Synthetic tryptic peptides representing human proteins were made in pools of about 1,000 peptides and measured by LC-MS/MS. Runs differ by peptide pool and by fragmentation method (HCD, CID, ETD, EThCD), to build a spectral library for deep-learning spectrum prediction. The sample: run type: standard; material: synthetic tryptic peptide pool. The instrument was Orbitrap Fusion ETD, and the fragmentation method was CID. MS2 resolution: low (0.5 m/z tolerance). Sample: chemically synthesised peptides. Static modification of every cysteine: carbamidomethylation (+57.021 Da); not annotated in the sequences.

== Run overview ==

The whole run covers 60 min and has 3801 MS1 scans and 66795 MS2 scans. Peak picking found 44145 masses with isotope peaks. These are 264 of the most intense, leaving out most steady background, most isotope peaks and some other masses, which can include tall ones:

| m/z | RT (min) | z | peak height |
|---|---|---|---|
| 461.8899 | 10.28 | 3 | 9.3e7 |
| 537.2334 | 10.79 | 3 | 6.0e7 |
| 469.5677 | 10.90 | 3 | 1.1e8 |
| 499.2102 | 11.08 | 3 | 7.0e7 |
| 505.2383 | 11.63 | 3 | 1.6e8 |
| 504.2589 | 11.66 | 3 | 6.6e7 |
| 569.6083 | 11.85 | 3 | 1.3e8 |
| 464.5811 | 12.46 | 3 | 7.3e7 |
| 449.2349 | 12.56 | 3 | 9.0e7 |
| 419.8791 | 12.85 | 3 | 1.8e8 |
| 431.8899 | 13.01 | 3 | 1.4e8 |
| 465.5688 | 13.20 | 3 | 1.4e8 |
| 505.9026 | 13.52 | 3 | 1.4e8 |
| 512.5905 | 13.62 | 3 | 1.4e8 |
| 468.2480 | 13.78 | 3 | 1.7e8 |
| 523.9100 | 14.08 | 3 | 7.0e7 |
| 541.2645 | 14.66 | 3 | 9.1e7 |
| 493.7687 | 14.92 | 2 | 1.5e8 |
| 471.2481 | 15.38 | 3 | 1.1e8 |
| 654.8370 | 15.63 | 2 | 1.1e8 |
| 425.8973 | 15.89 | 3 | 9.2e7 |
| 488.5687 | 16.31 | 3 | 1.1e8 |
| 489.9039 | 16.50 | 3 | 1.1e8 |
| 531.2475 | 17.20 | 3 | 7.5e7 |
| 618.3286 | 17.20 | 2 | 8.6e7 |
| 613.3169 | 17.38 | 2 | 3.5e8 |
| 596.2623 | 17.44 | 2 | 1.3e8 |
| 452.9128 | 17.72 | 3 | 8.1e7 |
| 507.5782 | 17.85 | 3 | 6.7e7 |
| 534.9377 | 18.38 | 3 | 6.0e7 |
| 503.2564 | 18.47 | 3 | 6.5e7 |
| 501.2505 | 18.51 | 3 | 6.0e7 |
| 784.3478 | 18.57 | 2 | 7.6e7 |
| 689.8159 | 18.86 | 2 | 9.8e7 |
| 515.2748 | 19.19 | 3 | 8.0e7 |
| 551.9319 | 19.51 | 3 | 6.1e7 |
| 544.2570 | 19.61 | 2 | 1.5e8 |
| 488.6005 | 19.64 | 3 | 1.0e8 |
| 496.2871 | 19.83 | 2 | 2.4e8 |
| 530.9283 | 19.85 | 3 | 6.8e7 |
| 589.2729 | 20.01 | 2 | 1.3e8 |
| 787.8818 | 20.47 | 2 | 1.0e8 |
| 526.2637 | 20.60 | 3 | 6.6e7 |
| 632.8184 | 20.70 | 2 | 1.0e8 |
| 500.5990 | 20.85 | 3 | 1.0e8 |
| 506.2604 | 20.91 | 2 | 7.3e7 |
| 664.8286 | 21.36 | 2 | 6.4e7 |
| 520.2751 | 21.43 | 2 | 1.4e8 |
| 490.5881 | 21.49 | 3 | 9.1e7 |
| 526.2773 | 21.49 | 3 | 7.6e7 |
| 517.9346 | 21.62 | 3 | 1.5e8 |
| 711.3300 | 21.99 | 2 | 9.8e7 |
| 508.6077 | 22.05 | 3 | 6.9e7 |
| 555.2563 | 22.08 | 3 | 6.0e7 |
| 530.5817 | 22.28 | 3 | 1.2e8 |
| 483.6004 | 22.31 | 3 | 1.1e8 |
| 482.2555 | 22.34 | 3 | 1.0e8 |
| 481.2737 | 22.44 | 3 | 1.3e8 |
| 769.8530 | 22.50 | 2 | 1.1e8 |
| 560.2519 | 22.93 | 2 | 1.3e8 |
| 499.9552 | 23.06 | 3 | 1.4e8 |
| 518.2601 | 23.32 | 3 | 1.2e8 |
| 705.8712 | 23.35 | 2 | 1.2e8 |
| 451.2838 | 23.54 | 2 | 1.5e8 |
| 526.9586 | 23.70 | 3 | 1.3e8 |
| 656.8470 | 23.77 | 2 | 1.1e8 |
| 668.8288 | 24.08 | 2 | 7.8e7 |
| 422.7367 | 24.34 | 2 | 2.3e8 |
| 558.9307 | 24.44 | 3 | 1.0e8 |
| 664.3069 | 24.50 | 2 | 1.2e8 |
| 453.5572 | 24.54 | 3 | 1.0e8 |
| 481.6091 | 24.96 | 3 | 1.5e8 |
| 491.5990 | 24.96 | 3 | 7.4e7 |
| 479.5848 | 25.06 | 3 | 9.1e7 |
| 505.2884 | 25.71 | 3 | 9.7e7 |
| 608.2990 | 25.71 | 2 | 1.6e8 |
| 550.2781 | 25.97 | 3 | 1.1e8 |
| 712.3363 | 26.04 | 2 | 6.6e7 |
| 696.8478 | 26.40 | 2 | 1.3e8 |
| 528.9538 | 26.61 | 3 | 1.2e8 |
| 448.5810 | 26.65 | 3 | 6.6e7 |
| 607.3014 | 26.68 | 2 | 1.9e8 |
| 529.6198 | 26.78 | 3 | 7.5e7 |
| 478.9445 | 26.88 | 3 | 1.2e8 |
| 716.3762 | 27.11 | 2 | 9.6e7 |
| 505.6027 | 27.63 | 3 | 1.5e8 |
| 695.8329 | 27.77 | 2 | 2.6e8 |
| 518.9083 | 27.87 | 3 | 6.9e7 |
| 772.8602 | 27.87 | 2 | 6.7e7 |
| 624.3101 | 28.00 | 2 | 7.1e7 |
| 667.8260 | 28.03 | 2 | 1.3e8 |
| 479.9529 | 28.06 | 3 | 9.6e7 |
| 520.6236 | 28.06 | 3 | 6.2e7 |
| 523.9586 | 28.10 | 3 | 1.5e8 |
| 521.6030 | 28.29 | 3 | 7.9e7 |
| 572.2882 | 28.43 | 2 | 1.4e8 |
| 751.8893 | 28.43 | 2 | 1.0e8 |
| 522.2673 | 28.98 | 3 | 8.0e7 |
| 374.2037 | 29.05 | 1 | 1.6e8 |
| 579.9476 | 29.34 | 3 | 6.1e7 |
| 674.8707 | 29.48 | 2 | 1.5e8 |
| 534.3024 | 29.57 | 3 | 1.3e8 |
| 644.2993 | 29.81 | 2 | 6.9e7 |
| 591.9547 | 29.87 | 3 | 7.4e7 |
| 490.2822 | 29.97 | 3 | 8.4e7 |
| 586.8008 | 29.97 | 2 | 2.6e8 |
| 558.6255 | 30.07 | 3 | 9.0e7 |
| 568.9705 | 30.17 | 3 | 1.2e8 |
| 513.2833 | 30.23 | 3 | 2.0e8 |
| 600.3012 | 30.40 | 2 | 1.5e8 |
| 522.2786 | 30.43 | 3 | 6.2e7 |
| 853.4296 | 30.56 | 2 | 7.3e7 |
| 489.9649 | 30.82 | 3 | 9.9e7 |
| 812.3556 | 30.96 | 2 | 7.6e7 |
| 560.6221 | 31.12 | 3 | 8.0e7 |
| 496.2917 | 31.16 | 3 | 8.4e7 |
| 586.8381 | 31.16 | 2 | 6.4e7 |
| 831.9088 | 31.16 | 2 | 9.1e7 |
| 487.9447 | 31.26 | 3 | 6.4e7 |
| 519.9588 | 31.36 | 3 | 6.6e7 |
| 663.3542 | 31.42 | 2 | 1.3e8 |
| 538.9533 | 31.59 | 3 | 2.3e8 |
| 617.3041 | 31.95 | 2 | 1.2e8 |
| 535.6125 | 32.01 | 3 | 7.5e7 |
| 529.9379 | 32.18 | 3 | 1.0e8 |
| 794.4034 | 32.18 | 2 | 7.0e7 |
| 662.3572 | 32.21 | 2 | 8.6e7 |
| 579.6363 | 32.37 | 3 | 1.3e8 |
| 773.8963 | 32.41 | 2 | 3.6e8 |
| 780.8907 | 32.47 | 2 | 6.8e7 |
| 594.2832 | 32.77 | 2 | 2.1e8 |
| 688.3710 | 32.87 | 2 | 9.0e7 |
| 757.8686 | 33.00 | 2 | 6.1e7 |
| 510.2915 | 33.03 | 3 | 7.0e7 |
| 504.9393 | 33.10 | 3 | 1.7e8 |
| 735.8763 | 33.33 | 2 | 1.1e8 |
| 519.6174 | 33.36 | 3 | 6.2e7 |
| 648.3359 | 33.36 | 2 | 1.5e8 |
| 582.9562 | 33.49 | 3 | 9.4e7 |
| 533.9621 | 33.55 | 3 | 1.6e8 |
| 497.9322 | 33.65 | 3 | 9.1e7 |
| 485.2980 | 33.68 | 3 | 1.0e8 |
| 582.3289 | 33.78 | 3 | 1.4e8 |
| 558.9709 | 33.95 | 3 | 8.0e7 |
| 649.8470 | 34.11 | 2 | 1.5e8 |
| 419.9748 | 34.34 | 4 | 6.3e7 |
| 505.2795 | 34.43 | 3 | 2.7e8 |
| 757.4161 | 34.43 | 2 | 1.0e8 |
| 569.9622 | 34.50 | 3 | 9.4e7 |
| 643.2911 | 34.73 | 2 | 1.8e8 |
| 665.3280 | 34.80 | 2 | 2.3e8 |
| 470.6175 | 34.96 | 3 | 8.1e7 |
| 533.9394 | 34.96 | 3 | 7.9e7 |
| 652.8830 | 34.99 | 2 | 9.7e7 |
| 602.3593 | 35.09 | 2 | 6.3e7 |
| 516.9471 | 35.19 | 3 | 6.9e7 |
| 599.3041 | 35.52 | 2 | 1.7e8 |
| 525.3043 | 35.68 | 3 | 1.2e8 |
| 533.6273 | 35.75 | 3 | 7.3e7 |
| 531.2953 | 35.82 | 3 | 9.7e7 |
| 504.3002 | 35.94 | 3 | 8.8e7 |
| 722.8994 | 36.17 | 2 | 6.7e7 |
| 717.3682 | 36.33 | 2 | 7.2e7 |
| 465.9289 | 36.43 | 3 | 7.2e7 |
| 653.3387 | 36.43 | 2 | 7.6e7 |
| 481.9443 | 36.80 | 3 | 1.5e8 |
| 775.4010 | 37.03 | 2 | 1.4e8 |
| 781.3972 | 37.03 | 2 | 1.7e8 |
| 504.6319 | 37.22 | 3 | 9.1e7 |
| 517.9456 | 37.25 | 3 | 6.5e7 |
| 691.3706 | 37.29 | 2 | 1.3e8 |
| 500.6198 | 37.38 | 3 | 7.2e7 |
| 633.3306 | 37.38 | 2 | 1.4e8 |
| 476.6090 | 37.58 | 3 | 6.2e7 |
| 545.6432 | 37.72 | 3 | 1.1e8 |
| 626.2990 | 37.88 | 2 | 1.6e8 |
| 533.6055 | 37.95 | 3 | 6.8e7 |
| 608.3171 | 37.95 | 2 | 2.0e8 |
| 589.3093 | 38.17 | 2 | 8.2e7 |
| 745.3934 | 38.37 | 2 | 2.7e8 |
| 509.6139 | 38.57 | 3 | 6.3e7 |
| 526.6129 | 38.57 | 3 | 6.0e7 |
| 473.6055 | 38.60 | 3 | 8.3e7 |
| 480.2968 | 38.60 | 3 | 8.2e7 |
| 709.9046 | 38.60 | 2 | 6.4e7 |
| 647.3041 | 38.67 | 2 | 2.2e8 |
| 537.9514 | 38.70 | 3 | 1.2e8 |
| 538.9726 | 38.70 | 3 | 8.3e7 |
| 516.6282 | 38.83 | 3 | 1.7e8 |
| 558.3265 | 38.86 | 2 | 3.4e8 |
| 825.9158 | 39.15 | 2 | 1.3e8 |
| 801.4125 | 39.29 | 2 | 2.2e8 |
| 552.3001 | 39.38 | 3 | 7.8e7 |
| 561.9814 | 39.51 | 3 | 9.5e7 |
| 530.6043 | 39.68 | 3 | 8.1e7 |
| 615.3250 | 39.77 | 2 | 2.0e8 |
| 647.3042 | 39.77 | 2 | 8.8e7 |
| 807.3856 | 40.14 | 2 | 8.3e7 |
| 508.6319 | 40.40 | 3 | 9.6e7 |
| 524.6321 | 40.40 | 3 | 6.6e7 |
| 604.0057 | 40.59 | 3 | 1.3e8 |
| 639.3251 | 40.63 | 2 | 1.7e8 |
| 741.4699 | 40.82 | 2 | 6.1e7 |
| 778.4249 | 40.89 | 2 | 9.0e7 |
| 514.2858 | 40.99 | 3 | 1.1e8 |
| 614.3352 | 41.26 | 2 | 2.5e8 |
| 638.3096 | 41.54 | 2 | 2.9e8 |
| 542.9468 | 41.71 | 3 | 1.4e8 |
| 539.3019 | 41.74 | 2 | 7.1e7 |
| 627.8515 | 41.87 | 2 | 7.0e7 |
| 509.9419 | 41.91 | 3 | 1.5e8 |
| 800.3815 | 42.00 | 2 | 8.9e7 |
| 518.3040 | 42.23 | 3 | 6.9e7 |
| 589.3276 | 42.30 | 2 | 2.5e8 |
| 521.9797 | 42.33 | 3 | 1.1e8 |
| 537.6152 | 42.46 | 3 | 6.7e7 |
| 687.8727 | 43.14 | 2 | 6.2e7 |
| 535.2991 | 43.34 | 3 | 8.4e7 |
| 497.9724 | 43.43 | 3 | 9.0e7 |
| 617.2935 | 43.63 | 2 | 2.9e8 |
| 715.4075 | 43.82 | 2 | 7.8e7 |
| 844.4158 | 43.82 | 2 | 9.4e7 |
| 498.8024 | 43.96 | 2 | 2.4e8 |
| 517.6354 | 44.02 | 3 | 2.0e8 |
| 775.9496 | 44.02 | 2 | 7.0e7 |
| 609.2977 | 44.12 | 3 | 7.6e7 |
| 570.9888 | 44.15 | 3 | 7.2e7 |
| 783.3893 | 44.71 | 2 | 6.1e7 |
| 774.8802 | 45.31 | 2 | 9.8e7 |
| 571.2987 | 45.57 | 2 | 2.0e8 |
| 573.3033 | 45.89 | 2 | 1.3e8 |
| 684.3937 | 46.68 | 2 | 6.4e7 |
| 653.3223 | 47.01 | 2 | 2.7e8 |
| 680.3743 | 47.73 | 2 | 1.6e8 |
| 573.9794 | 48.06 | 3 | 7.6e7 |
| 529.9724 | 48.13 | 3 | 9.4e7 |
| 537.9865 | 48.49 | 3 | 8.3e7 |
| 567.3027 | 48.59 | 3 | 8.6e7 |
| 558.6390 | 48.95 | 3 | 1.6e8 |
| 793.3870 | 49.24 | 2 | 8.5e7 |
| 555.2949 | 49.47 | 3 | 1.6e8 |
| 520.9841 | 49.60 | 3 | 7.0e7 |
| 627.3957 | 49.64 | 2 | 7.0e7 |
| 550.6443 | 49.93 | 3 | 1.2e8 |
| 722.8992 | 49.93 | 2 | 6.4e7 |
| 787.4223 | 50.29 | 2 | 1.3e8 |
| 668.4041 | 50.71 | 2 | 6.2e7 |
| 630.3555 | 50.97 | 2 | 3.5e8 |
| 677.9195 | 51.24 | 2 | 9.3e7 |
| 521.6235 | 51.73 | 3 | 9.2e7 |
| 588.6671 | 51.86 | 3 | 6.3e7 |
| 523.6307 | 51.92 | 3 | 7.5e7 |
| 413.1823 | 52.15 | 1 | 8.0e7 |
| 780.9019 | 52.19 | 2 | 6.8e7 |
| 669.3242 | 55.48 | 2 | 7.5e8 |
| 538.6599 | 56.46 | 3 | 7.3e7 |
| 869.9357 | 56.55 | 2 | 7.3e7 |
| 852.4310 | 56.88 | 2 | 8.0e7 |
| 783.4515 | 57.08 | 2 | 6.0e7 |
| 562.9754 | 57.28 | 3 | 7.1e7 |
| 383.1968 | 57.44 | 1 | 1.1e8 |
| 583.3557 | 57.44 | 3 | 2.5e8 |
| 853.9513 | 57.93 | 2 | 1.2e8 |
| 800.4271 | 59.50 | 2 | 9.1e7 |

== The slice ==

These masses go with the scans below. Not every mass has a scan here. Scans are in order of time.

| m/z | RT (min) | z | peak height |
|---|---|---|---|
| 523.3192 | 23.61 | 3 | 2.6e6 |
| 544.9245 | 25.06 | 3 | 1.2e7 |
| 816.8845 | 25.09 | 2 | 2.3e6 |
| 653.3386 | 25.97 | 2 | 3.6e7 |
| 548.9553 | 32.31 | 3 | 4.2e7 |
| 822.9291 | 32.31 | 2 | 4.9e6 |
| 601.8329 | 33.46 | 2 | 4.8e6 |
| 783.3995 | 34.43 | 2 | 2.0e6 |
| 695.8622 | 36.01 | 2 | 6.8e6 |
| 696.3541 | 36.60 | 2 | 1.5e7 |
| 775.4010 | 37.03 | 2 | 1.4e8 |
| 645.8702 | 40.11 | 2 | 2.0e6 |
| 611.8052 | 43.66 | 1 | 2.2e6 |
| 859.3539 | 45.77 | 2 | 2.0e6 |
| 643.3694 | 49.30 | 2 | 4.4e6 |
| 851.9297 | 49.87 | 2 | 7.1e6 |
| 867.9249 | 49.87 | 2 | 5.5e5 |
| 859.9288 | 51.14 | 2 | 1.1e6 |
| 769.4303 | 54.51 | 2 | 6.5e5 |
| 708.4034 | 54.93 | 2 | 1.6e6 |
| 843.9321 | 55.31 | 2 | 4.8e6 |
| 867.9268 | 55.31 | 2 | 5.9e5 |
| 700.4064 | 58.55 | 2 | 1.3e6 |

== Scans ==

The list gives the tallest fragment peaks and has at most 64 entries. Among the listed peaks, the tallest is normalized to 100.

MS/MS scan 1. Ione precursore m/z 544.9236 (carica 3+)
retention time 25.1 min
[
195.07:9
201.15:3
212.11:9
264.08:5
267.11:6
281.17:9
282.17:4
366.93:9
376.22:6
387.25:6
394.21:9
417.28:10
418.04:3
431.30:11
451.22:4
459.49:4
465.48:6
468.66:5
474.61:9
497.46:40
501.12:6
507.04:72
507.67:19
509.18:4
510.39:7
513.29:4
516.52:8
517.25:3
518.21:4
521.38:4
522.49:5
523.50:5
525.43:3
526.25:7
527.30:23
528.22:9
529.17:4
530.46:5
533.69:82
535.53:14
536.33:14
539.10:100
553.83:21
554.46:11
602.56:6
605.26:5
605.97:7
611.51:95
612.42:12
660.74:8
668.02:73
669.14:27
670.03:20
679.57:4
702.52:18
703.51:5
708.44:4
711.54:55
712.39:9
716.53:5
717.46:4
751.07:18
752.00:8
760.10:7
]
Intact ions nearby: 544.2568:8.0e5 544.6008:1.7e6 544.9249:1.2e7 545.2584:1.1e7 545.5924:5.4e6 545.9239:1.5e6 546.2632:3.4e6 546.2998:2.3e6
Fragment annotation:
366.93 → y6++
417.28 → y7++ +T
497.46 → y8++ +C
553.83 → y9++ +L
611.51 → y10++ +D
668.02 → y11++ +I
711.54 → y12++ +S
760.10 → y13++ +P
507.04 → y13+++
212.11 → b2 +NP
527.30 → b5 +SID
702.52 → y12-H2O++
751.07 → y13-H2O++
195.07 → b2-NH3
281.17 → b3-H2O
394.21 → b4-H2O
539.10 → parent-H2O+++
528.22 → b5 13C
Ranked matches:
- NPSIDLCTCPRGSR - 0.99

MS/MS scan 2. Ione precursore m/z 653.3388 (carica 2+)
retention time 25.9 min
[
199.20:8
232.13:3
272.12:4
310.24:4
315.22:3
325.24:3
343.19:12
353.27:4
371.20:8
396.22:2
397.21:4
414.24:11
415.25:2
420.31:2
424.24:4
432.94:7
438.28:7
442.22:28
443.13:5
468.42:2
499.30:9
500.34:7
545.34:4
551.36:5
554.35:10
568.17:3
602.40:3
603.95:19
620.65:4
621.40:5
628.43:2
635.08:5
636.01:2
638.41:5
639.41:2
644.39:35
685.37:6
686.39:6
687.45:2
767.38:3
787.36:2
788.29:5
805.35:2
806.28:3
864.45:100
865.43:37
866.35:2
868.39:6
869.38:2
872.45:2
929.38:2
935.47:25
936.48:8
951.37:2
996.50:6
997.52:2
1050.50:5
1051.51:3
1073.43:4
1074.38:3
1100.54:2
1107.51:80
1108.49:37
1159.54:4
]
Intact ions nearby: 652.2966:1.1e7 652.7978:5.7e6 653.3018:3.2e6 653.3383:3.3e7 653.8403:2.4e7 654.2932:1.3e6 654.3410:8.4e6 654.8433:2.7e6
Fragment annotation:
310.24 → y2 +YK
438.28 → y3 +Q
551.36 → y4 +I
638.41 → y5 +S
767.38 → y6 +E
864.45 → y7 +P
935.47 → y8 +A
1050.50 → y9 +D
1107.51 → y10 +G
554.35 → y10++
603.95 → y11++ +V
199.20 → b2 +VV
371.20 → b4 +GD
442.22 → b5 +A
868.39 → b9
996.50 → b10 +Q
1159.54 → b11 +Y
420.31 → y3-H2O
621.40 → y5-NH3
353.27 → b4-H2O
424.24 → b5-H2O
343.19 → a4
414.24 → a5
644.39 → parent-H2O++
443.13 → b5 13C
639.41 → y5 13C
865.43 → y7 13C
869.38 → b9 13C
936.48 → y8 13C
997.52 → b10 13C
1051.51 → y9 13C
1108.49 → y10 13C
Ranked matches:
- VVGDAPESIQYK - 0.99

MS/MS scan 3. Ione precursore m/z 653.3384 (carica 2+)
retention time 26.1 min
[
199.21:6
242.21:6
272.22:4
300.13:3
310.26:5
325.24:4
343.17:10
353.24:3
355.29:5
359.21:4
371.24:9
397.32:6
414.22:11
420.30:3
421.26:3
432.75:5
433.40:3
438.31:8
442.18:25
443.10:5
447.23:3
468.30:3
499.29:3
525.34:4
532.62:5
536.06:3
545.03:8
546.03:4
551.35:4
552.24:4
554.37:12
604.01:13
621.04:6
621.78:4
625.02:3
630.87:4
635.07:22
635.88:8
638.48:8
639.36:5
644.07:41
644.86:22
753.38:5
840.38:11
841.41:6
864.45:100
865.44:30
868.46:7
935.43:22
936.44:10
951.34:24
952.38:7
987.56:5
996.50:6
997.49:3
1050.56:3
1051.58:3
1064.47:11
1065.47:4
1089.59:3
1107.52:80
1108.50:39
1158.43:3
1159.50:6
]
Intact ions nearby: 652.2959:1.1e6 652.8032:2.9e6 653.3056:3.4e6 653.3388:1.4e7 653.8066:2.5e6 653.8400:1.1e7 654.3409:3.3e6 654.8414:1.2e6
Same precursor as scan 2 and at about the same time. The peaks in common include that scan's y4, y5, y7, y8, y9, y10, y10++ and y11++.
Fragment annotation:
310.26 → y2 +YK
438.31 → y3 +Q
551.35 → y4 +I
638.48 → y5 +S
864.45 → y7 +PE
432.75 → y7++
935.43 → y8 +A
468.30 → y8++
1050.56 → y9 +D
1107.52 → y10 +G
554.37 → y10++
604.01 → y11++ +V
199.21 → b2 +VV
371.24 → b4 +GD
442.18 → b5 +A
868.46 → b9
996.50 → b10 +Q
1159.50 → b11 +Y
420.30 → y3-H2O
421.26 → y3-NH3
1089.59 → y10-H2O
353.24 → b4-H2O
343.17 → a4
414.22 → a5
840.38 → a9
644.07 → parent-H2O++
443.10 → b5 13C
865.44 → y7 13C
936.44 → y8 13C
997.49 → b10 13C
1108.50 → y10 13C
Ranked matches:
- VVGDAPESIQYK - 0.99

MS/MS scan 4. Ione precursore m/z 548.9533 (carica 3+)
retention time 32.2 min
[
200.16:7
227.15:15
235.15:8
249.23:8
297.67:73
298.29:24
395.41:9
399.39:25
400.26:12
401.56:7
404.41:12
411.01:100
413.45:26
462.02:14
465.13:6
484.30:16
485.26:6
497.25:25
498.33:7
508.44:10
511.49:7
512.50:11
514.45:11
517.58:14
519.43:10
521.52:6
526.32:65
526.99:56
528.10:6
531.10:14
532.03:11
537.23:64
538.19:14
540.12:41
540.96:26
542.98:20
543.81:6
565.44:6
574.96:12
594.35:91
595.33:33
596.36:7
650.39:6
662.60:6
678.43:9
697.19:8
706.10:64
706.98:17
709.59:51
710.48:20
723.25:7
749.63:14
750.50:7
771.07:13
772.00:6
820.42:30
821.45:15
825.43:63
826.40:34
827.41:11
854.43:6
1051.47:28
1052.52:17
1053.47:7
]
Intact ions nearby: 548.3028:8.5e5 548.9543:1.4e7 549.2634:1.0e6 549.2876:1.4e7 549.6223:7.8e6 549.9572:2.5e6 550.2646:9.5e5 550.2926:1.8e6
Fragment annotation:
400.26 → y3 +PQR
497.25 → y4 +P
249.23 → y4++
594.35 → y5 +P
297.67 → y5++
723.25 → y6 +E
820.42 → y7 +P
411.01 → y7++
484.30 → y8++ +F
706.10 → y12++
749.63 → y13++ +S
235.15 → b2 +FS
678.43 → b6
825.43 → b7 +F
413.45 → b7++
462.02 → b8++ +P
1051.47 → b9 +E
526.32 → b9++
574.96 → b10++ +P
404.41 → b7-H2O++
537.23 → a5
650.39 → a6
542.98 → parent-H2O+++
498.33 → y4 13C
595.33 → y5 13C
821.45 → y7 13C
826.40 → b7 13C
1052.52 → b9 13C
Ranked matches:
- FSSSRLFPEPPPQR - 0.99

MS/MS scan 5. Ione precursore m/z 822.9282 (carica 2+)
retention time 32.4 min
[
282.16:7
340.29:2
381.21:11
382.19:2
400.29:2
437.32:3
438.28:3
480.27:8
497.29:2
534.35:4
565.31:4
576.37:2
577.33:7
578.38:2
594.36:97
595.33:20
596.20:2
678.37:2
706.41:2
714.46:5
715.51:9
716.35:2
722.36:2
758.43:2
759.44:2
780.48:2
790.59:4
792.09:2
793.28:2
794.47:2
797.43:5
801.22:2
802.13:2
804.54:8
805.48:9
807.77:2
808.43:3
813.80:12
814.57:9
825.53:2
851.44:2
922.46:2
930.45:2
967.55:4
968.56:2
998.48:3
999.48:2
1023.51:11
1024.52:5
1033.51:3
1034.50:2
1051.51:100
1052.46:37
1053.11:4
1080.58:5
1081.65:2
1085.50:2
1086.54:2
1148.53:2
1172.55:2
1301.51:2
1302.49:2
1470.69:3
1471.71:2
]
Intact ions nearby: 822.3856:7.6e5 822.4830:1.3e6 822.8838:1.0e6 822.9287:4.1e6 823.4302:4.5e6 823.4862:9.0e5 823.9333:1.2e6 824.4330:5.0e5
Same neutral mass as scan 4, at another charge and at about the same time. Shared peaks include scan 4's b6, b7, b9, y3, y4 and y5.
Fragment annotation:
400.29 → y3 +PQR
497.29 → y4 +P
594.36 → y5 +P
967.55 → y8 +FPE
1080.58 → y9 +L
565.31 → b5
678.37 → b6 +L
825.53 → b7 +F
922.46 → b8 +P
1051.51 → b9 +E
1148.53 → b10 +P
1470.69 → b13 +PPQ
480.27 → y4-NH3
576.37 → y5-H2O
577.33 → y5-NH3
808.43 → b7-NH3
1033.51 → b9-H2O
381.21 → a4
797.43 → a7
1023.51 → a9
813.80 → parent-H2O++
578.38 → y5-NH3 13C
595.33 → y5 13C
968.56 → y8 13C
1052.46 → b9 13C
1081.65 → y9 13C
1471.71 → b13 13C
Ranked matches:
- FSSSRLFPEPPPQR - 0.99

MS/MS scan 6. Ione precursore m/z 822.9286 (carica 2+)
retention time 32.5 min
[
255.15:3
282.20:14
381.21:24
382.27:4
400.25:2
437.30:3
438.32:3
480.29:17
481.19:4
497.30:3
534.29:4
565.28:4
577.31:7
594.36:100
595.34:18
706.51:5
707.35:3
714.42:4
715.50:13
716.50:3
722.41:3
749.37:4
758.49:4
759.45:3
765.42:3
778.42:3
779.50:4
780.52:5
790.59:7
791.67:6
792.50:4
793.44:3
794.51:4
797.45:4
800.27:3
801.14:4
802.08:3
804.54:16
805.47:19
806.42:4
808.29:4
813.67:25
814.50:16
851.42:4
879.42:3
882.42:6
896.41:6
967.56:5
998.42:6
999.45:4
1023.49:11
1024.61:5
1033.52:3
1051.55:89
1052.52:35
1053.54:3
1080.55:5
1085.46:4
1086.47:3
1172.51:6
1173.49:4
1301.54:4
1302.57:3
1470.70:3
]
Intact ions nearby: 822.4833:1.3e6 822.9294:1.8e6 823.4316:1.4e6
Same precursor as scan 5 and at about the same time. Shared peaks include that scan's b5, b9, b13, y3, y4, y5, y8 and y9.
Fragment annotation:
400.25 → y3 +PQR
497.30 → y4 +P
594.36 → y5 +P
967.56 → y8 +FPE
1080.55 → y9 +L
749.37 → y13++
565.28 → b5
1051.55 → b9
1470.70 → b13
480.29 → y4-NH3
577.31 → y5-NH3
808.29 → b7-NH3
1033.52 → b9-H2O
381.21 → a4
797.45 → a7
1023.49 → a9
813.67 → parent-H2O++
481.19 → y4-NH3 13C
595.34 → y5 13C
1052.52 → b9 13C
Ranked matches:
- FSSSRLFPEPPPQR - 0.99

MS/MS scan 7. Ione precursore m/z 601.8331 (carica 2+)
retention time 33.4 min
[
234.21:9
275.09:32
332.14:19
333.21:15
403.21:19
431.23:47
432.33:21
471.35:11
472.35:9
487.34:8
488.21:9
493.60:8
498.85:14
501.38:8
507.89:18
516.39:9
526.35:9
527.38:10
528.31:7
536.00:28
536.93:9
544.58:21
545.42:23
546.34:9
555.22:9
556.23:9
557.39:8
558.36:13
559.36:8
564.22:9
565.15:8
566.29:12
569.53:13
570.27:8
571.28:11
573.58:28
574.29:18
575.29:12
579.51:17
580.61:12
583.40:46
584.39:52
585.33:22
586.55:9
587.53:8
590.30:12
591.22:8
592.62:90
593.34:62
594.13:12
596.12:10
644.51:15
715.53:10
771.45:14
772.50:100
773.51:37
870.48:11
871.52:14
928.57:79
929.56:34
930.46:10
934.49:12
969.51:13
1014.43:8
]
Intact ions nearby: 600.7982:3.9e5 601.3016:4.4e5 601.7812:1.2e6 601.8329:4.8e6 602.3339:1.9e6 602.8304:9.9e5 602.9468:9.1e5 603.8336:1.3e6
Fragment annotation:
234.21 → y2 +SK
333.21 → y3 +V
432.33 → y4 +V
545.42 → y5 +L
644.51 → y6 +V
715.53 → y7 +A
772.50 → y8 +G
871.52 → y9 +V
928.57 → y10 +G
275.09 → b2 +NC
332.14 → b3 +G
431.23 → b4 +V
488.21 → b5 +G
771.45 → b8 +AVL
870.48 → b9 +V
969.51 → b10 +V
527.38 → y5-H2O
403.21 → a4
592.62 → parent-H2O++
546.34 → y5 13C
773.51 → y8 13C
929.56 → y10 13C
Ranked matches:
- NCGVGAVLVVSK - 0.99

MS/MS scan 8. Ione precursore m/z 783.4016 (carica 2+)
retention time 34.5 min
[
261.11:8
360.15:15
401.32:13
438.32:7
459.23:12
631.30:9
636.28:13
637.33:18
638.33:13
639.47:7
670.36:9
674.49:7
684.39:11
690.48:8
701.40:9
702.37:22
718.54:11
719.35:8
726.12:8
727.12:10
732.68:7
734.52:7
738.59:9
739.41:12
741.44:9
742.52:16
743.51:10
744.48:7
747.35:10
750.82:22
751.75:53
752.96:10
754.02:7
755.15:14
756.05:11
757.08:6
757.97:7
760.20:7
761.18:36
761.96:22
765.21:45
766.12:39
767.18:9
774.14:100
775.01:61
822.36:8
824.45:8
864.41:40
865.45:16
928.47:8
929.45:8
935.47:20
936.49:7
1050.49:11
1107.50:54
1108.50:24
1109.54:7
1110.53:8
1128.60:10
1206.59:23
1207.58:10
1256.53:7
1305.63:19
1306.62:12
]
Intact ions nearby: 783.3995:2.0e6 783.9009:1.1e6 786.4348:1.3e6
Relative to scan 2, the neutral mass is about 260.13 Da heavier. Shared peaks include scan 2's y3, y5, y7, y8, y9 and y10. Moved by the same mass: that scan's b2 to 459.23 (b4 here), b4 to 631.30 (b6 here), b5 to 702.37 (b7 here), b9 to 1128.60 (b11 here), b10 to 1256.53 (b12 here).
Fragment annotation:
438.32 → y3 +QYK
638.33 → y5 +SI
864.41 → y7 +PE
935.47 → y8 +A
1050.49 → y9 +D
1107.50 → y10 +G
1206.59 → y11 +V
1305.63 → y12 +V
727.12 → y13++ +M[+15.9949]
261.11 → b2 +LM[+15.9949]
360.15 → b3 +V
459.23 → b4 +V
631.30 → b6 +GD
702.37 → b7 +A
928.47 → b9 +PE
1128.60 → b11 +SI
1256.53 → b12 +Q
684.39 → b7-H2O
1110.53 → b11-H2O
774.14 → parent-H2O++
639.47 → y5 13C
865.45 → y7 13C
936.49 → y8 13C
1108.50 → y10 13C
1207.58 → y11 13C
1306.62 → y12 13C
Ranked matches:
- LM[+15.9949]VVGDAPESIQYK - 0.99

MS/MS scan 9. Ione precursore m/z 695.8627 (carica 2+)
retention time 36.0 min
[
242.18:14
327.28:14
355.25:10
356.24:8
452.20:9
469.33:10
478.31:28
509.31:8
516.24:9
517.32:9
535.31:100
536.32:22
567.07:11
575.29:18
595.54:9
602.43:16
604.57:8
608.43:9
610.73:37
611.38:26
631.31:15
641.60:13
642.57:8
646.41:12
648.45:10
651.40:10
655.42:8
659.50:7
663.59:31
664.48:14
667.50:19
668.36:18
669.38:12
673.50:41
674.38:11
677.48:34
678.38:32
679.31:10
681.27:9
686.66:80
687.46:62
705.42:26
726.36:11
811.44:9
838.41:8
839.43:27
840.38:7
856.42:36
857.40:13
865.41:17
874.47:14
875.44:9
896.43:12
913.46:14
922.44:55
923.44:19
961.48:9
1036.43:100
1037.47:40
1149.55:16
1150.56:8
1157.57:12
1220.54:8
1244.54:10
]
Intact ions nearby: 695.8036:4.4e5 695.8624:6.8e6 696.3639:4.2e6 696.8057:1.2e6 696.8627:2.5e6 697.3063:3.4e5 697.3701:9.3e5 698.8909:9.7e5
Fragment annotation:
478.31 → y4
535.31 → y5 +G
648.45 → y6 +I
705.42 → y7 +G
865.41 → y8 +C
922.44 → y9 +G
1036.43 → y10 +N
1149.55 → y11 +I
575.29 → y11++
1220.54 → y12 +A
610.73 → y12++
646.41 → y13++ +A
242.18 → b3 +VAA
355.25 → b4 +I
469.33 → b5 +N
856.42 → b9
913.46 → b10 +G
1157.57 → b12 +PF
1244.54 → b13 +S
631.31 → y6-NH3
452.20 → b5-NH3
509.31 → b6-NH3
726.36 → b8-NH3
838.41 → b9-H2O
839.43 → b9-NH3
896.43 → b10-NH3
327.28 → a4
686.66 → parent-H2O++
536.32 → y5 13C
840.38 → b9-NH3 13C
857.40 → b9 13C
923.44 → y9 13C
1037.47 → y10 13C
1150.56 → y11 13C
Ranked matches:
- VAAINGCGIGPFSK - 0.99

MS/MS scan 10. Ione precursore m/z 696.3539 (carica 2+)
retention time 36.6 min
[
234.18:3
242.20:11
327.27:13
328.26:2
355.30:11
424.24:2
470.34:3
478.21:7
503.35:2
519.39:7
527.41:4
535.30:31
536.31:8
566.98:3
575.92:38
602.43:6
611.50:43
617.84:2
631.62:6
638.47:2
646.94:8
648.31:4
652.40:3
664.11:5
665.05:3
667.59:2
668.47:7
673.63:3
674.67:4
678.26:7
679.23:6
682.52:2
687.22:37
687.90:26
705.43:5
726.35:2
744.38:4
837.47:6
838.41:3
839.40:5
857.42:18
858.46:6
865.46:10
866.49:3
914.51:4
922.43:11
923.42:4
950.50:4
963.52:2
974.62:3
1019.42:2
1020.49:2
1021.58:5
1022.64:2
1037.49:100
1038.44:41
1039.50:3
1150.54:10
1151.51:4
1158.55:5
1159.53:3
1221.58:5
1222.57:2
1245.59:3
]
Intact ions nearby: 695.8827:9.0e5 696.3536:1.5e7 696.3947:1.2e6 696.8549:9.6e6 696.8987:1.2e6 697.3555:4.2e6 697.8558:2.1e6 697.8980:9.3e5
Compared with scan 9, the neutral mass is about 0.98 Da heavier. Shared peaks include that scan's b3, b4, y4, y5, y6, y7, y8 and y9.
Fragment annotation:
234.18 → y2 +SK
478.21 → y4 +PF
535.30 → y5 +G
648.31 → y6 +I
705.43 → y7 +G
865.46 → y8 +C
922.43 → y9 +G
1037.49 → y10 +N[+0.9840]
519.39 → y10++
1150.54 → y11 +I
575.92 → y11++
1221.58 → y12 +A
611.50 → y12++
646.94 → y13++ +A
242.20 → b3 +VAA
355.30 → b4 +I
470.34 → b5 +N[+0.9840]
527.41 → b6 +G
744.38 → b8 +CG
857.42 → b9 +I
914.51 → b10 +G
1158.55 → b12 +PF
1245.59 → b13 +S
1019.42 → y10-H2O
726.35 → b8-H2O
839.40 → b9-H2O
327.27 → a4
687.22 → parent-H2O++
536.31 → y5 13C
858.46 → b9 13C
866.49 → y8 13C
923.42 → y9 13C
1038.44 → y10 13C
1151.51 → y11 13C
1159.53 → b12 13C
1222.57 → y12 13C
Ranked matches:
- VAAIN[+0.9840]GCGIGPFSK - 0.99

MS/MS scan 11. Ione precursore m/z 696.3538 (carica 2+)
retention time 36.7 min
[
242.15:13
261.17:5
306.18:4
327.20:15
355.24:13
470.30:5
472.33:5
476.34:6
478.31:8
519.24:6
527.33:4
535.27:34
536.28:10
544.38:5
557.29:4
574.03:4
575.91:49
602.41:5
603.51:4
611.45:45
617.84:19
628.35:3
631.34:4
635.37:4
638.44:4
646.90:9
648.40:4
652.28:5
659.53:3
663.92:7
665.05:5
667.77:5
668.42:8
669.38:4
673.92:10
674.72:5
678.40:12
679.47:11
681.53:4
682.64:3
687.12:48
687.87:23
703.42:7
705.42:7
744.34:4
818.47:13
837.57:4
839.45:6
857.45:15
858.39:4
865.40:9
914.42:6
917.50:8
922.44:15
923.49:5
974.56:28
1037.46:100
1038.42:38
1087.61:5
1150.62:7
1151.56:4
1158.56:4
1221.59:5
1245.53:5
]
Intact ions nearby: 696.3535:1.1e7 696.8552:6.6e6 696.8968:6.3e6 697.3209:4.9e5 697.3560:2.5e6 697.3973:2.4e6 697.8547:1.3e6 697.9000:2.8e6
Same precursor as scan 10 and at about the same time. Shared peaks include that scan's y9, y10, y10++, y11, y11++, y12, y12++ and y13++.
Fragment annotation:
478.31 → y4
535.27 → y5 +G
648.40 → y6 +I
705.42 → y7 +G
865.40 → y8 +C
922.44 → y9 +G
1037.46 → y10 +N[+0.9840]
519.24 → y10++
1150.62 → y11 +I
575.91 → y11++
1221.59 → y12 +A
611.45 → y12++
646.90 → y13++ +A
242.15 → b3 +VAA
355.24 → b4 +I
470.30 → b5 +N[+0.9840]
527.33 → b6 +G
744.34 → b8 +CG
857.45 → b9 +I
914.42 → b10 +G
1158.56 → b12 +PF
1245.53 → b13 +S
631.34 → y6-NH3
839.45 → b9-H2O
327.20 → a4
687.12 → parent-H2O++
536.28 → y5 13C
858.39 → b9 13C
923.49 → y9 13C
1038.42 → y10 13C
1151.56 → y11 13C
Ranked matches:
- VAAIN[+0.9840]GCGIGPFSK - 0.99

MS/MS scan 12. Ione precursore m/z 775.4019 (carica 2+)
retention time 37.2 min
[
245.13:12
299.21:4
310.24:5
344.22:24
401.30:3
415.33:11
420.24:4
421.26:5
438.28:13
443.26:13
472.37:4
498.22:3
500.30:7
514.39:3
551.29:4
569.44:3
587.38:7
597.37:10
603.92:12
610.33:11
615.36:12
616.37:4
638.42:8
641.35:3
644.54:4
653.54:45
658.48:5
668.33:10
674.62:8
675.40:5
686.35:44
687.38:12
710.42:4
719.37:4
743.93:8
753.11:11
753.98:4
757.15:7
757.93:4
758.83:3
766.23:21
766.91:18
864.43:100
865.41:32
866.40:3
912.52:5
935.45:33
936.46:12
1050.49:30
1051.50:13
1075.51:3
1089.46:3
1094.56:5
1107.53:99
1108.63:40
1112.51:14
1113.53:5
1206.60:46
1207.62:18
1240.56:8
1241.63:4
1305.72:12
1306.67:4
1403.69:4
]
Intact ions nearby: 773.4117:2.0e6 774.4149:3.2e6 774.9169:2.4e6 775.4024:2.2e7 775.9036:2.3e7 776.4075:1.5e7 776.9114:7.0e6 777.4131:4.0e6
Relative to scan 8, this peptide measures about 16.00 Da lighter. Recurring here: that scan's y3, y5, y7, y8, y9, y10, y11 and y12. Shifted by that mass: that scan's b2 to 245.13, b3 to 344.22, b4 to 443.26, b6 to 615.36, b7 to 686.35.
Fragment annotation:
310.24 → y2 +YK
438.28 → y3 +Q
551.29 → y4 +I
638.42 → y5 +S
864.43 → y7 +PE
935.45 → y8 +A
1050.49 → y9 +D
1107.53 → y10 +G
1206.60 → y11 +V
603.92 → y11++
1305.72 → y12 +V
653.54 → y12++
245.13 → b2 +LM
344.22 → b3 +V
443.26 → b4 +V
500.30 → b5 +G
615.36 → b6 +D
686.35 → b7 +A
912.52 → b9 +PE
1112.51 → b11 +SI
1240.56 → b12 +Q
1403.69 → b13 +Y
420.24 → y3-H2O
421.26 → y3-NH3
1089.46 → y10-H2O
597.37 → b6-H2O
668.33 → b7-H2O
1094.56 → b11-H2O
415.33 → a4
472.37 → a5
587.38 → a6
766.23 → parent-H2O++
616.37 → b6 13C
687.38 → b7 13C
865.41 → y7 13C
936.46 → y8 13C
1051.50 → y9 13C
1108.63 → y10 13C
1113.53 → b11 13C
1207.62 → y11 13C
1241.63 → b12 13C
1306.67 → y12 13C
Ranked matches:
- LMVVGDAPESIQYK - 0.99

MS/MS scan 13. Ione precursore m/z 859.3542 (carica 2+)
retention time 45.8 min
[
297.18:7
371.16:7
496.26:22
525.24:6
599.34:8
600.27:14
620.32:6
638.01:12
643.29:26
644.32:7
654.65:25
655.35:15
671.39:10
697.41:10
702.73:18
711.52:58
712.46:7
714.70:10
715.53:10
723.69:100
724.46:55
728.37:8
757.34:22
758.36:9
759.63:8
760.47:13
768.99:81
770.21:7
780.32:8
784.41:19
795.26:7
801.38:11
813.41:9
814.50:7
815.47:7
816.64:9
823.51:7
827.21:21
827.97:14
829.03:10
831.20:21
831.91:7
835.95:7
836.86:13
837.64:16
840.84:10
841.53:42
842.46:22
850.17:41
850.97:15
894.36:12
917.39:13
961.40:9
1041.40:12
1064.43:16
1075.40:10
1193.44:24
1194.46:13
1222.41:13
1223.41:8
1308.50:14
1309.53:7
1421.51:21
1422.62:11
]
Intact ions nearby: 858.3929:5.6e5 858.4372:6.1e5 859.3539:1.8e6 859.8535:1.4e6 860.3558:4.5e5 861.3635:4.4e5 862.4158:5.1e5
Fragment annotation:
297.18 → y2 +DY
525.24 → y4 +DL
801.38 → y6 +FE
961.40 → y7 +C
1075.40 → y8 +N
1222.41 → y9 +F
496.26 → b4
643.29 → b5 +F
757.34 → b6 +N
917.39 → b7 +C
1064.43 → b8 +F
1193.44 → b9 +E
1308.50 → b10 +D
1421.51 → b11 +L
711.52 → b11++
768.99 → b12++ +D
850.17 → parent-H2O++
644.32 → b5 13C
758.36 → b6 13C
1194.46 → b9 13C
1223.41 → y9 13C
1309.53 → b10 13C
1422.62 → b11 13C
Ranked matches:
- HCVVFNCFEDLDY - 0.99

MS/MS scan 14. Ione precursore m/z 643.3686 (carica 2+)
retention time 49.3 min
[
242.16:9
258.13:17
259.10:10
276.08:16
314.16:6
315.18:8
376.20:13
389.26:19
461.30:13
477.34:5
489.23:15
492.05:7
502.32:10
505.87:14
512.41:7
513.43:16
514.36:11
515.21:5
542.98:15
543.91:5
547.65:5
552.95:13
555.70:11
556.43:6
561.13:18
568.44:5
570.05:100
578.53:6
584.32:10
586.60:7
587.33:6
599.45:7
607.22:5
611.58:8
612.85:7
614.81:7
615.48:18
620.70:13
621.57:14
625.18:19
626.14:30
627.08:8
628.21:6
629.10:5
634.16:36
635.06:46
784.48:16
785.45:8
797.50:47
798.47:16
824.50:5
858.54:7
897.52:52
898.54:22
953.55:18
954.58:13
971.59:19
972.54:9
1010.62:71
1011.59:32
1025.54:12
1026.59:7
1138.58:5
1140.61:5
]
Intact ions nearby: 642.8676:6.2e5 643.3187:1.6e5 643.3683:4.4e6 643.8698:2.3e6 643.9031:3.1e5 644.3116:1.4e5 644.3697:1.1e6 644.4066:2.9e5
Fragment annotation:
276.08 → y2 +QE
389.26 → y3 +L
502.32 → y4 +L
615.48 → y5 +L
858.54 → y7 +RS
971.59 → y8 +L
315.18 → b2 +WQ
584.32 → b4 +LR
784.48 → b6 +SL
897.52 → b7 +L
1010.62 → b8 +L
505.87 → b8++
1138.58 → b9 +Q
570.05 → b9++
258.13 → y2-H2O
953.55 → y8-H2O
477.34 → y8-H2O++
556.43 → a4
634.16 → parent-H2O++
785.45 → b6 13C
898.54 → b7 13C
972.54 → y8 13C
1011.59 → b8 13C
Ranked matches:
- WQLRSLLLQE - 0.99

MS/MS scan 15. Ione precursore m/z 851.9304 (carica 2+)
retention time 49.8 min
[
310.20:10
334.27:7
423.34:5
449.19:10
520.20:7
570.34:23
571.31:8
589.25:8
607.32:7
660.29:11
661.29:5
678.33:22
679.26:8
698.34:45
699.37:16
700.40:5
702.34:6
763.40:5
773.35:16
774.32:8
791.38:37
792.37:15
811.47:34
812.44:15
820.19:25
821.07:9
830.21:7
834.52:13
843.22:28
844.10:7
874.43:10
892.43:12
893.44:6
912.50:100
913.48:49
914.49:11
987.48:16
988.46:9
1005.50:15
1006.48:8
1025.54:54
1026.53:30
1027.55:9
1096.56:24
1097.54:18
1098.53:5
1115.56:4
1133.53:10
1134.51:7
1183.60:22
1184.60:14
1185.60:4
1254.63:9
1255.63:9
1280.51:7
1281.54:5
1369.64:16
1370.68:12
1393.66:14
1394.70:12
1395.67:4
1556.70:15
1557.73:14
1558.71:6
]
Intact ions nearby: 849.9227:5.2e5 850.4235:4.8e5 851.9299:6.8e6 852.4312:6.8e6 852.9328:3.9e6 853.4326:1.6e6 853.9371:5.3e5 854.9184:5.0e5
Fragment annotation:
310.20 → y2 +YK
423.34 → y3 +L
570.34 → y4 +M[+15.9949]
698.34 → y5 +Q
811.47 → y6 +L
912.50 → y7 +T
1025.54 → y8 +I
1096.56 → y9 +A
1183.60 → y10 +S
1254.63 → y11 +A
1369.64 → y12 +D
334.27 → b2 +FW
449.19 → b3 +D
520.20 → b4 +A
607.32 → b5 +S
678.33 → b6 +A
791.38 → b7 +I
892.43 → b8 +T
1005.50 → b9 +L
1133.53 → b10 +Q
1280.51 → b11 +M[+15.9949]
1393.66 → b12 +L
1556.70 → b13 +Y
589.25 → b5-H2O
660.29 → b6-H2O
773.35 → b7-H2O
874.43 → b8-H2O
987.48 → b9-H2O
1115.56 → b10-H2O
763.40 → a7
843.22 → parent-H2O++
571.31 → y4 13C
679.26 → b6 13C
699.37 → y5 13C
774.32 → b7-H2O 13C
792.37 → b7 13C
812.44 → y6 13C
893.44 → b8 13C
913.48 → y7 13C
988.46 → b9-H2O 13C
1006.48 → b9 13C
1026.53 → y8 13C
1097.54 → y9 13C
1134.51 → b10 13C
1184.60 → y10 13C
1255.63 → y11 13C
1281.54 → b11 13C
1370.68 → y12 13C
1394.70 → b12 13C
1557.73 → b13 13C
Ranked matches:
- FWDASAITLQM[+15.9949]LYK - 0.99

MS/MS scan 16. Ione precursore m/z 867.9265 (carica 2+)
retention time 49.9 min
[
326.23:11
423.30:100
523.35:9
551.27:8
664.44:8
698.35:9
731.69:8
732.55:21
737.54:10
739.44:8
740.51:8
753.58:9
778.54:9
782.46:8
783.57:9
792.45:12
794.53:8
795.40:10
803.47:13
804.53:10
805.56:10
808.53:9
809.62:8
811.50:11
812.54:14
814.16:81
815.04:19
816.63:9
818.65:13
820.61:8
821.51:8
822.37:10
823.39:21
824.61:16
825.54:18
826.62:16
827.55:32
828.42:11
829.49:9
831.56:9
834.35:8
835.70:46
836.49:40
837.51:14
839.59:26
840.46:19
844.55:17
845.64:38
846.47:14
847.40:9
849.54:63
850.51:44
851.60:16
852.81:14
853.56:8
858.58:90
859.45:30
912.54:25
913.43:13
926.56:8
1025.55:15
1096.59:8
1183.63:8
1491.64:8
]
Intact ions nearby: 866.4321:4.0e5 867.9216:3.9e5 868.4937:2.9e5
Relative to scan 15, this peptide measures about 31.99 Da heavier. Recurring here: that scan's y3, y5, y6, y7, y8, y9 and y10. Shifted by that mass: scan 15's b7 to 823.39.
Fragment annotation:
423.30 → y3 +LYK
698.35 → y5 +QM[+15.9949]
811.50 → y6 +L
912.54 → y7 +T
1025.55 → y8 +I
1096.59 → y9 +A
1183.63 → y10 +S
823.39 → b7
858.58 → parent-H2O++
913.43 → y7 13C
Ranked matches:
- FW[+31.9898]DASAITLQM[+15.9949]LYK - 0.85
- something else - 0.15

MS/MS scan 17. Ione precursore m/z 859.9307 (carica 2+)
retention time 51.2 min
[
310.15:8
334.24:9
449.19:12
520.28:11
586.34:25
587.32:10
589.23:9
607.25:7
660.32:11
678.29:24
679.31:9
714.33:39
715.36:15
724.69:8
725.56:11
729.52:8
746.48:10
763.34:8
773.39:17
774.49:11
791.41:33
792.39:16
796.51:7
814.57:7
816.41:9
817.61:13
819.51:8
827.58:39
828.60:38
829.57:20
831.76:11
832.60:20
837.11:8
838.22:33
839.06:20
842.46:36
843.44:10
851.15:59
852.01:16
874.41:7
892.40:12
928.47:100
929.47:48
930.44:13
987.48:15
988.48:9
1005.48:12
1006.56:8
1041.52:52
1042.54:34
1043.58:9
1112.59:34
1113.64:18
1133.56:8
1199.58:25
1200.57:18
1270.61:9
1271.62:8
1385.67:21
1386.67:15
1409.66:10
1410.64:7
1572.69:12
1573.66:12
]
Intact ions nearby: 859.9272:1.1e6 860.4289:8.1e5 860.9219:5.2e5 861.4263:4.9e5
Compared with scan 15, the neutral mass is about 16.00 Da heavier. The peaks in common include scan 15's b4, b5, b6, b7, b8, b9, b10 and y2. Moved by the same mass: scan 15's b12 to 1409.66, b13 to 1572.69, y4 to 586.34, y5 to 714.33, y6 to 827.58.
Fragment annotation:
310.15 → y2 +YK
586.34 → y4 +M[+31.9898]L
714.33 → y5 +Q
827.58 → y6 +L
928.47 → y7 +T
1041.52 → y8 +I
1112.59 → y9 +A
1199.58 → y10 +S
1270.61 → y11 +A
1385.67 → y12 +D
334.24 → b2 +FW
449.19 → b3 +D
520.28 → b4 +A
607.25 → b5 +S
678.29 → b6 +A
791.41 → b7 +I
892.40 → b8 +T
1005.48 → b9 +L
1133.56 → b10 +Q
1409.66 → b12 +M[+31.9898]L
1572.69 → b13 +Y
589.23 → b5-H2O
660.32 → b6-H2O
773.39 → b7-H2O
874.41 → b8-H2O
987.48 → b9-H2O
763.34 → a7
851.15 → parent-H2O++
587.32 → y4 13C
679.31 → b6 13C
715.36 → y5 13C
774.49 → b7-H2O 13C
792.39 → b7 13C
929.47 → y7 13C
988.48 → b9-H2O 13C
1006.56 → b9 13C
1042.54 → y8 13C
1113.64 → y9 13C
1200.57 → y10 13C
1271.62 → y11 13C
1386.67 → y12 13C
1410.64 → b12 13C
1573.66 → b13 13C
Ranked matches:
- FWDASAITLQM[+31.9898]LYK - 0.90

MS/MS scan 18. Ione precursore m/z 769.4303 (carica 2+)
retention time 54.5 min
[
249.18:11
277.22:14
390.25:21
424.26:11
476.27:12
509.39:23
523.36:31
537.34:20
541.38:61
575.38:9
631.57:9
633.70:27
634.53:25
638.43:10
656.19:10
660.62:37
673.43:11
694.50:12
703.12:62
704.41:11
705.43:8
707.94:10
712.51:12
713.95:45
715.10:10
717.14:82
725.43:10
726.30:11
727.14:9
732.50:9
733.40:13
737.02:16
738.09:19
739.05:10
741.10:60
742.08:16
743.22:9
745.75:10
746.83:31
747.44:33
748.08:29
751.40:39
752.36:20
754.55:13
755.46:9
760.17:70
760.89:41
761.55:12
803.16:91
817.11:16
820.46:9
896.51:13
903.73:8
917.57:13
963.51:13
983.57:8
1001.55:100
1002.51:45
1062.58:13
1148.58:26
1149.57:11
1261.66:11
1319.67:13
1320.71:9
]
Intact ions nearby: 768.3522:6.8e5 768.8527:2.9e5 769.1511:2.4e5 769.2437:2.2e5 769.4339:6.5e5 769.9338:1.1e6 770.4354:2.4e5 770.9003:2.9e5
Fragment annotation:
476.27 → y4
575.38 → y5 +V
704.41 → y6 +E
1001.55 → y9 +PSL
1148.58 → y10 +F
1261.66 → y11 +L
631.57 → y11++
277.22 → b2 +YL
390.25 → b3 +L
537.34 → b4 +F
963.51 → b8
1062.58 → b9 +V
1319.67 → b11 +KE
660.62 → b11++
717.14 → b12++ +L
983.57 → y9-H2O
249.18 → a2
509.39 → a4
760.17 → parent-H2O++
1002.51 → y9 13C
1149.57 → y10 13C
1320.71 → b11 13C
Ranked matches:
- YLLFPSLEVKELS - 0.99

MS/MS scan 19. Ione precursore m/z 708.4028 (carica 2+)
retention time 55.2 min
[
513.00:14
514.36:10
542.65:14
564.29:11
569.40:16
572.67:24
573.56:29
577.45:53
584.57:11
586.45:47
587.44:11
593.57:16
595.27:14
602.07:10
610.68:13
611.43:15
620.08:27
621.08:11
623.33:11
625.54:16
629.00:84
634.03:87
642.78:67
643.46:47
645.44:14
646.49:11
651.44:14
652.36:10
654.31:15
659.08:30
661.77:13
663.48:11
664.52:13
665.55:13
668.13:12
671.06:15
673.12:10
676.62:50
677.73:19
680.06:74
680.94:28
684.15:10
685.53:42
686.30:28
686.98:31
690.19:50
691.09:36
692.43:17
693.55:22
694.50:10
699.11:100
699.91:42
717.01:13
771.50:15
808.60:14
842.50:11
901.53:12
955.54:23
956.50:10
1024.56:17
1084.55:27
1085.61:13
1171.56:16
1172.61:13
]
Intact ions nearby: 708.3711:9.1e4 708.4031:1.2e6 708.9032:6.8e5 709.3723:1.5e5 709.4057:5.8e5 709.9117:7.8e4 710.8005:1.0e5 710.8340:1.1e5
Fragment annotation:
645.44 → y6
659.08 → y11++
771.50 → b6
842.50 → b7 +A
955.54 → b8 +L
1084.55 → b9 +E
1171.56 → b10 +S
586.45 → b10++
699.11 → parent-H2O++
956.50 → b8 13C
1085.61 → b9 13C
1172.61 → b10 13C
Ranked matches:
- VPIKWM[+15.9949]ALESIL - 0.98

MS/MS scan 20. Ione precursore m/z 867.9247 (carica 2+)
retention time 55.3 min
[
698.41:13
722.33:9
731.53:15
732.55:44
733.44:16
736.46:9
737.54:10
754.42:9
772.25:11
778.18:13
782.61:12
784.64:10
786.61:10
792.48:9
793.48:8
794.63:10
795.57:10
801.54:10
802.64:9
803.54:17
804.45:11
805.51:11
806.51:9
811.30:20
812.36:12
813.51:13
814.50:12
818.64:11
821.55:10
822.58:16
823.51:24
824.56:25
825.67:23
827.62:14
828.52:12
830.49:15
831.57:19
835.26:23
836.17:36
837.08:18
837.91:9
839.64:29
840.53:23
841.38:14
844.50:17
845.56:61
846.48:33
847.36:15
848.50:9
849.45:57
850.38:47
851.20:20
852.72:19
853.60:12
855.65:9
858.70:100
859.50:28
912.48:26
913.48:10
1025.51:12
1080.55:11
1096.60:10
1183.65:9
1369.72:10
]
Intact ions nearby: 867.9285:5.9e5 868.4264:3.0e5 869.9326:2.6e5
Same precursor as scan 16, but 5 min later. Shared peaks include that scan's y5, y6, y7, y8, y9 and y10.
Fragment annotation:
698.41 → y5
811.30 → y6 +L
912.48 → y7 +T
1025.51 → y8 +I
1096.60 → y9 +A
1183.65 → y10 +S
1369.72 → y12 +DA
858.70 → parent-H2O++
812.36 → y6 13C
913.48 → y7 13C
Ranked matches:
- FW[+31.9898]DASAITLQM[+15.9949]LYK - 0.85
- something else - 0.15

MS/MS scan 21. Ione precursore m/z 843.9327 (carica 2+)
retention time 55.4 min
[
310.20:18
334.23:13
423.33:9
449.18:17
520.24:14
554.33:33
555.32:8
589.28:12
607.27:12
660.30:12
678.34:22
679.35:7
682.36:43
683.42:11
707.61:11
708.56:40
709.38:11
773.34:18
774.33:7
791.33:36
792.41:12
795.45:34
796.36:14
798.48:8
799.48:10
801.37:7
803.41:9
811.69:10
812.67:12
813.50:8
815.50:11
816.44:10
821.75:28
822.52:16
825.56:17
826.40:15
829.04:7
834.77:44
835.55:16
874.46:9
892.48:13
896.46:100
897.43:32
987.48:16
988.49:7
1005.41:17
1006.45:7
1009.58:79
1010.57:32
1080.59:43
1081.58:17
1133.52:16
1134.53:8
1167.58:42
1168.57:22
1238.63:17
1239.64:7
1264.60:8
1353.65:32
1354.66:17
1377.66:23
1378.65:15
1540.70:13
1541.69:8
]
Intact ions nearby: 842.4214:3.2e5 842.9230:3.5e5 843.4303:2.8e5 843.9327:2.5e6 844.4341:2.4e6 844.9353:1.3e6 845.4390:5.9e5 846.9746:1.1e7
Compared with scan 15, this peptide measures about 16.00 Da lighter. The peaks in common include scan 15's b5, b6, b7, b8, b9, b10, y2 and y3. Moved by the same mass: that scan's b11 to 1264.60, b12 to 1377.66, b13 to 1540.70, y4 to 554.33, y5 to 682.36.
Fragment annotation:
310.20 → y2 +YK
423.33 → y3 +L
554.33 → y4 +M
682.36 → y5 +Q
795.45 → y6 +L
896.46 → y7 +T
1009.58 → y8 +I
1080.59 → y9 +A
1167.58 → y10 +S
1238.63 → y11 +A
1353.65 → y12 +D
334.23 → b2 +FW
449.18 → b3 +D
520.24 → b4 +A
607.27 → b5 +S
678.34 → b6 +A
791.33 → b7 +I
892.48 → b8 +T
1005.41 → b9 +L
1133.52 → b10 +Q
1264.60 → b11 +M
1377.66 → b12 +L
1540.70 → b13 +Y
589.28 → b5-H2O
660.30 → b6-H2O
773.34 → b7-H2O
874.46 → b8-H2O
987.48 → b9-H2O
834.77 → parent-H2O++
555.32 → y4 13C
679.35 → b6 13C
683.42 → y5 13C
792.41 → b7 13C
796.36 → y6 13C
897.43 → y7 13C
1006.45 → b9 13C
1010.57 → y8 13C
1081.58 → y9 13C
1134.53 → b10 13C
1168.57 → y10 13C
1239.64 → y11 13C
1354.66 → y12 13C
1378.65 → b12 13C
1541.69 → b13 13C
Ranked matches:
- FWDASAITLQMLYK - 0.99

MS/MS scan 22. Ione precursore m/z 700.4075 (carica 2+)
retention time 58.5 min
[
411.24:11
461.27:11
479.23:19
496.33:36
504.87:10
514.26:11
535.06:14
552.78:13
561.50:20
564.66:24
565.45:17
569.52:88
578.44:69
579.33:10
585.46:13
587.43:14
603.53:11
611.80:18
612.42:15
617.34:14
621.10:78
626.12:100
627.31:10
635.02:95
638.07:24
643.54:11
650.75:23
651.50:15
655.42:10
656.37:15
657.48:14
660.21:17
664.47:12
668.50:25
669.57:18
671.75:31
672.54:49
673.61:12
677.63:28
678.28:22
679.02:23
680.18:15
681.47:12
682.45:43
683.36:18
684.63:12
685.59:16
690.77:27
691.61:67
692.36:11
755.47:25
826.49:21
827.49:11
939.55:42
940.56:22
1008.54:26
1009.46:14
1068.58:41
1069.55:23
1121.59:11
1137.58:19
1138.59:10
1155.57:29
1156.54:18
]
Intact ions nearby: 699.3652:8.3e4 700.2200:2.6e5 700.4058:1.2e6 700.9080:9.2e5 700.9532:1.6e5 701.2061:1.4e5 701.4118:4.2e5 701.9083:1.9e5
Against scan 19, the neutral mass is about 15.99 Da lighter. Moved by the same mass: that scan's b6 to 755.47, b7 to 826.49, b8 to 939.55, b9 to 1068.58, b10 to 1155.57.
Fragment annotation:
461.27 → y4
755.47 → b6
826.49 → b7 +A
939.55 → b8 +L
1068.58 → b9 +E
1155.57 → b10 +S
578.44 → b10++
635.02 → b11++ +I
1137.58 → b10-H2O
691.61 → parent-H2O++
827.49 → b7 13C
940.56 → b8 13C
1069.55 → b9 13C
1156.54 → b10 13C
Ranked matches:
- VPIKWMALESIL - 0.98

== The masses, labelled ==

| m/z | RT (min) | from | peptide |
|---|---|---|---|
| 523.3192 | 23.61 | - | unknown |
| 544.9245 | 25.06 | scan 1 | NPSIDLCTCPRGSR |
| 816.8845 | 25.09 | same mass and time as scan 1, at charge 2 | NPSIDLCTCPRGSR |
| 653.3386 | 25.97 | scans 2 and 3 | VVGDAPESIQYK |
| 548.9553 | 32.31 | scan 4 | FSSSRLFPEPPPQR |
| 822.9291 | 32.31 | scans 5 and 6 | FSSSRLFPEPPPQR |
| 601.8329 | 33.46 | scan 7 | NCGVGAVLVVSK |
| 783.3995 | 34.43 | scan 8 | LM[+15.9949]VVGDAPESIQYK |
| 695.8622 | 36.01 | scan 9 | VAAINGCGIGPFSK |
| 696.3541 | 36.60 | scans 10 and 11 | VAAIN[+0.9840]GCGIGPFSK |
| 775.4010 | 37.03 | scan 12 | LMVVGDAPESIQYK |
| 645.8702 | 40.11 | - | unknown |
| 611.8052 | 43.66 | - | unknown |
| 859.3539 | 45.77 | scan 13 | HCVVFNCFEDLDY |
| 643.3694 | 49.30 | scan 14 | WQLRSLLLQE |
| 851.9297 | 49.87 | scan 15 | FWDASAITLQM[+15.9949]LYK |
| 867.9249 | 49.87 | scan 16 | FW[+31.9898]DASAITLQM[+15.9949]LYK |
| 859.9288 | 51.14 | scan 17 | FWDASAITLQM[+31.9898]LYK |
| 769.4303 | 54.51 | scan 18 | YLLFPSLEVKELS |
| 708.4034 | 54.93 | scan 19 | VPIKWM[+15.9949]ALESIL |
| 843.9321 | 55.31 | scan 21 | FWDASAITLQMLYK |
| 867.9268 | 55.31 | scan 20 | FW[+31.9898]DASAITLQM[+15.9949]LYK |
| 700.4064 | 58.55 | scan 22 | VPIKWMALESIL |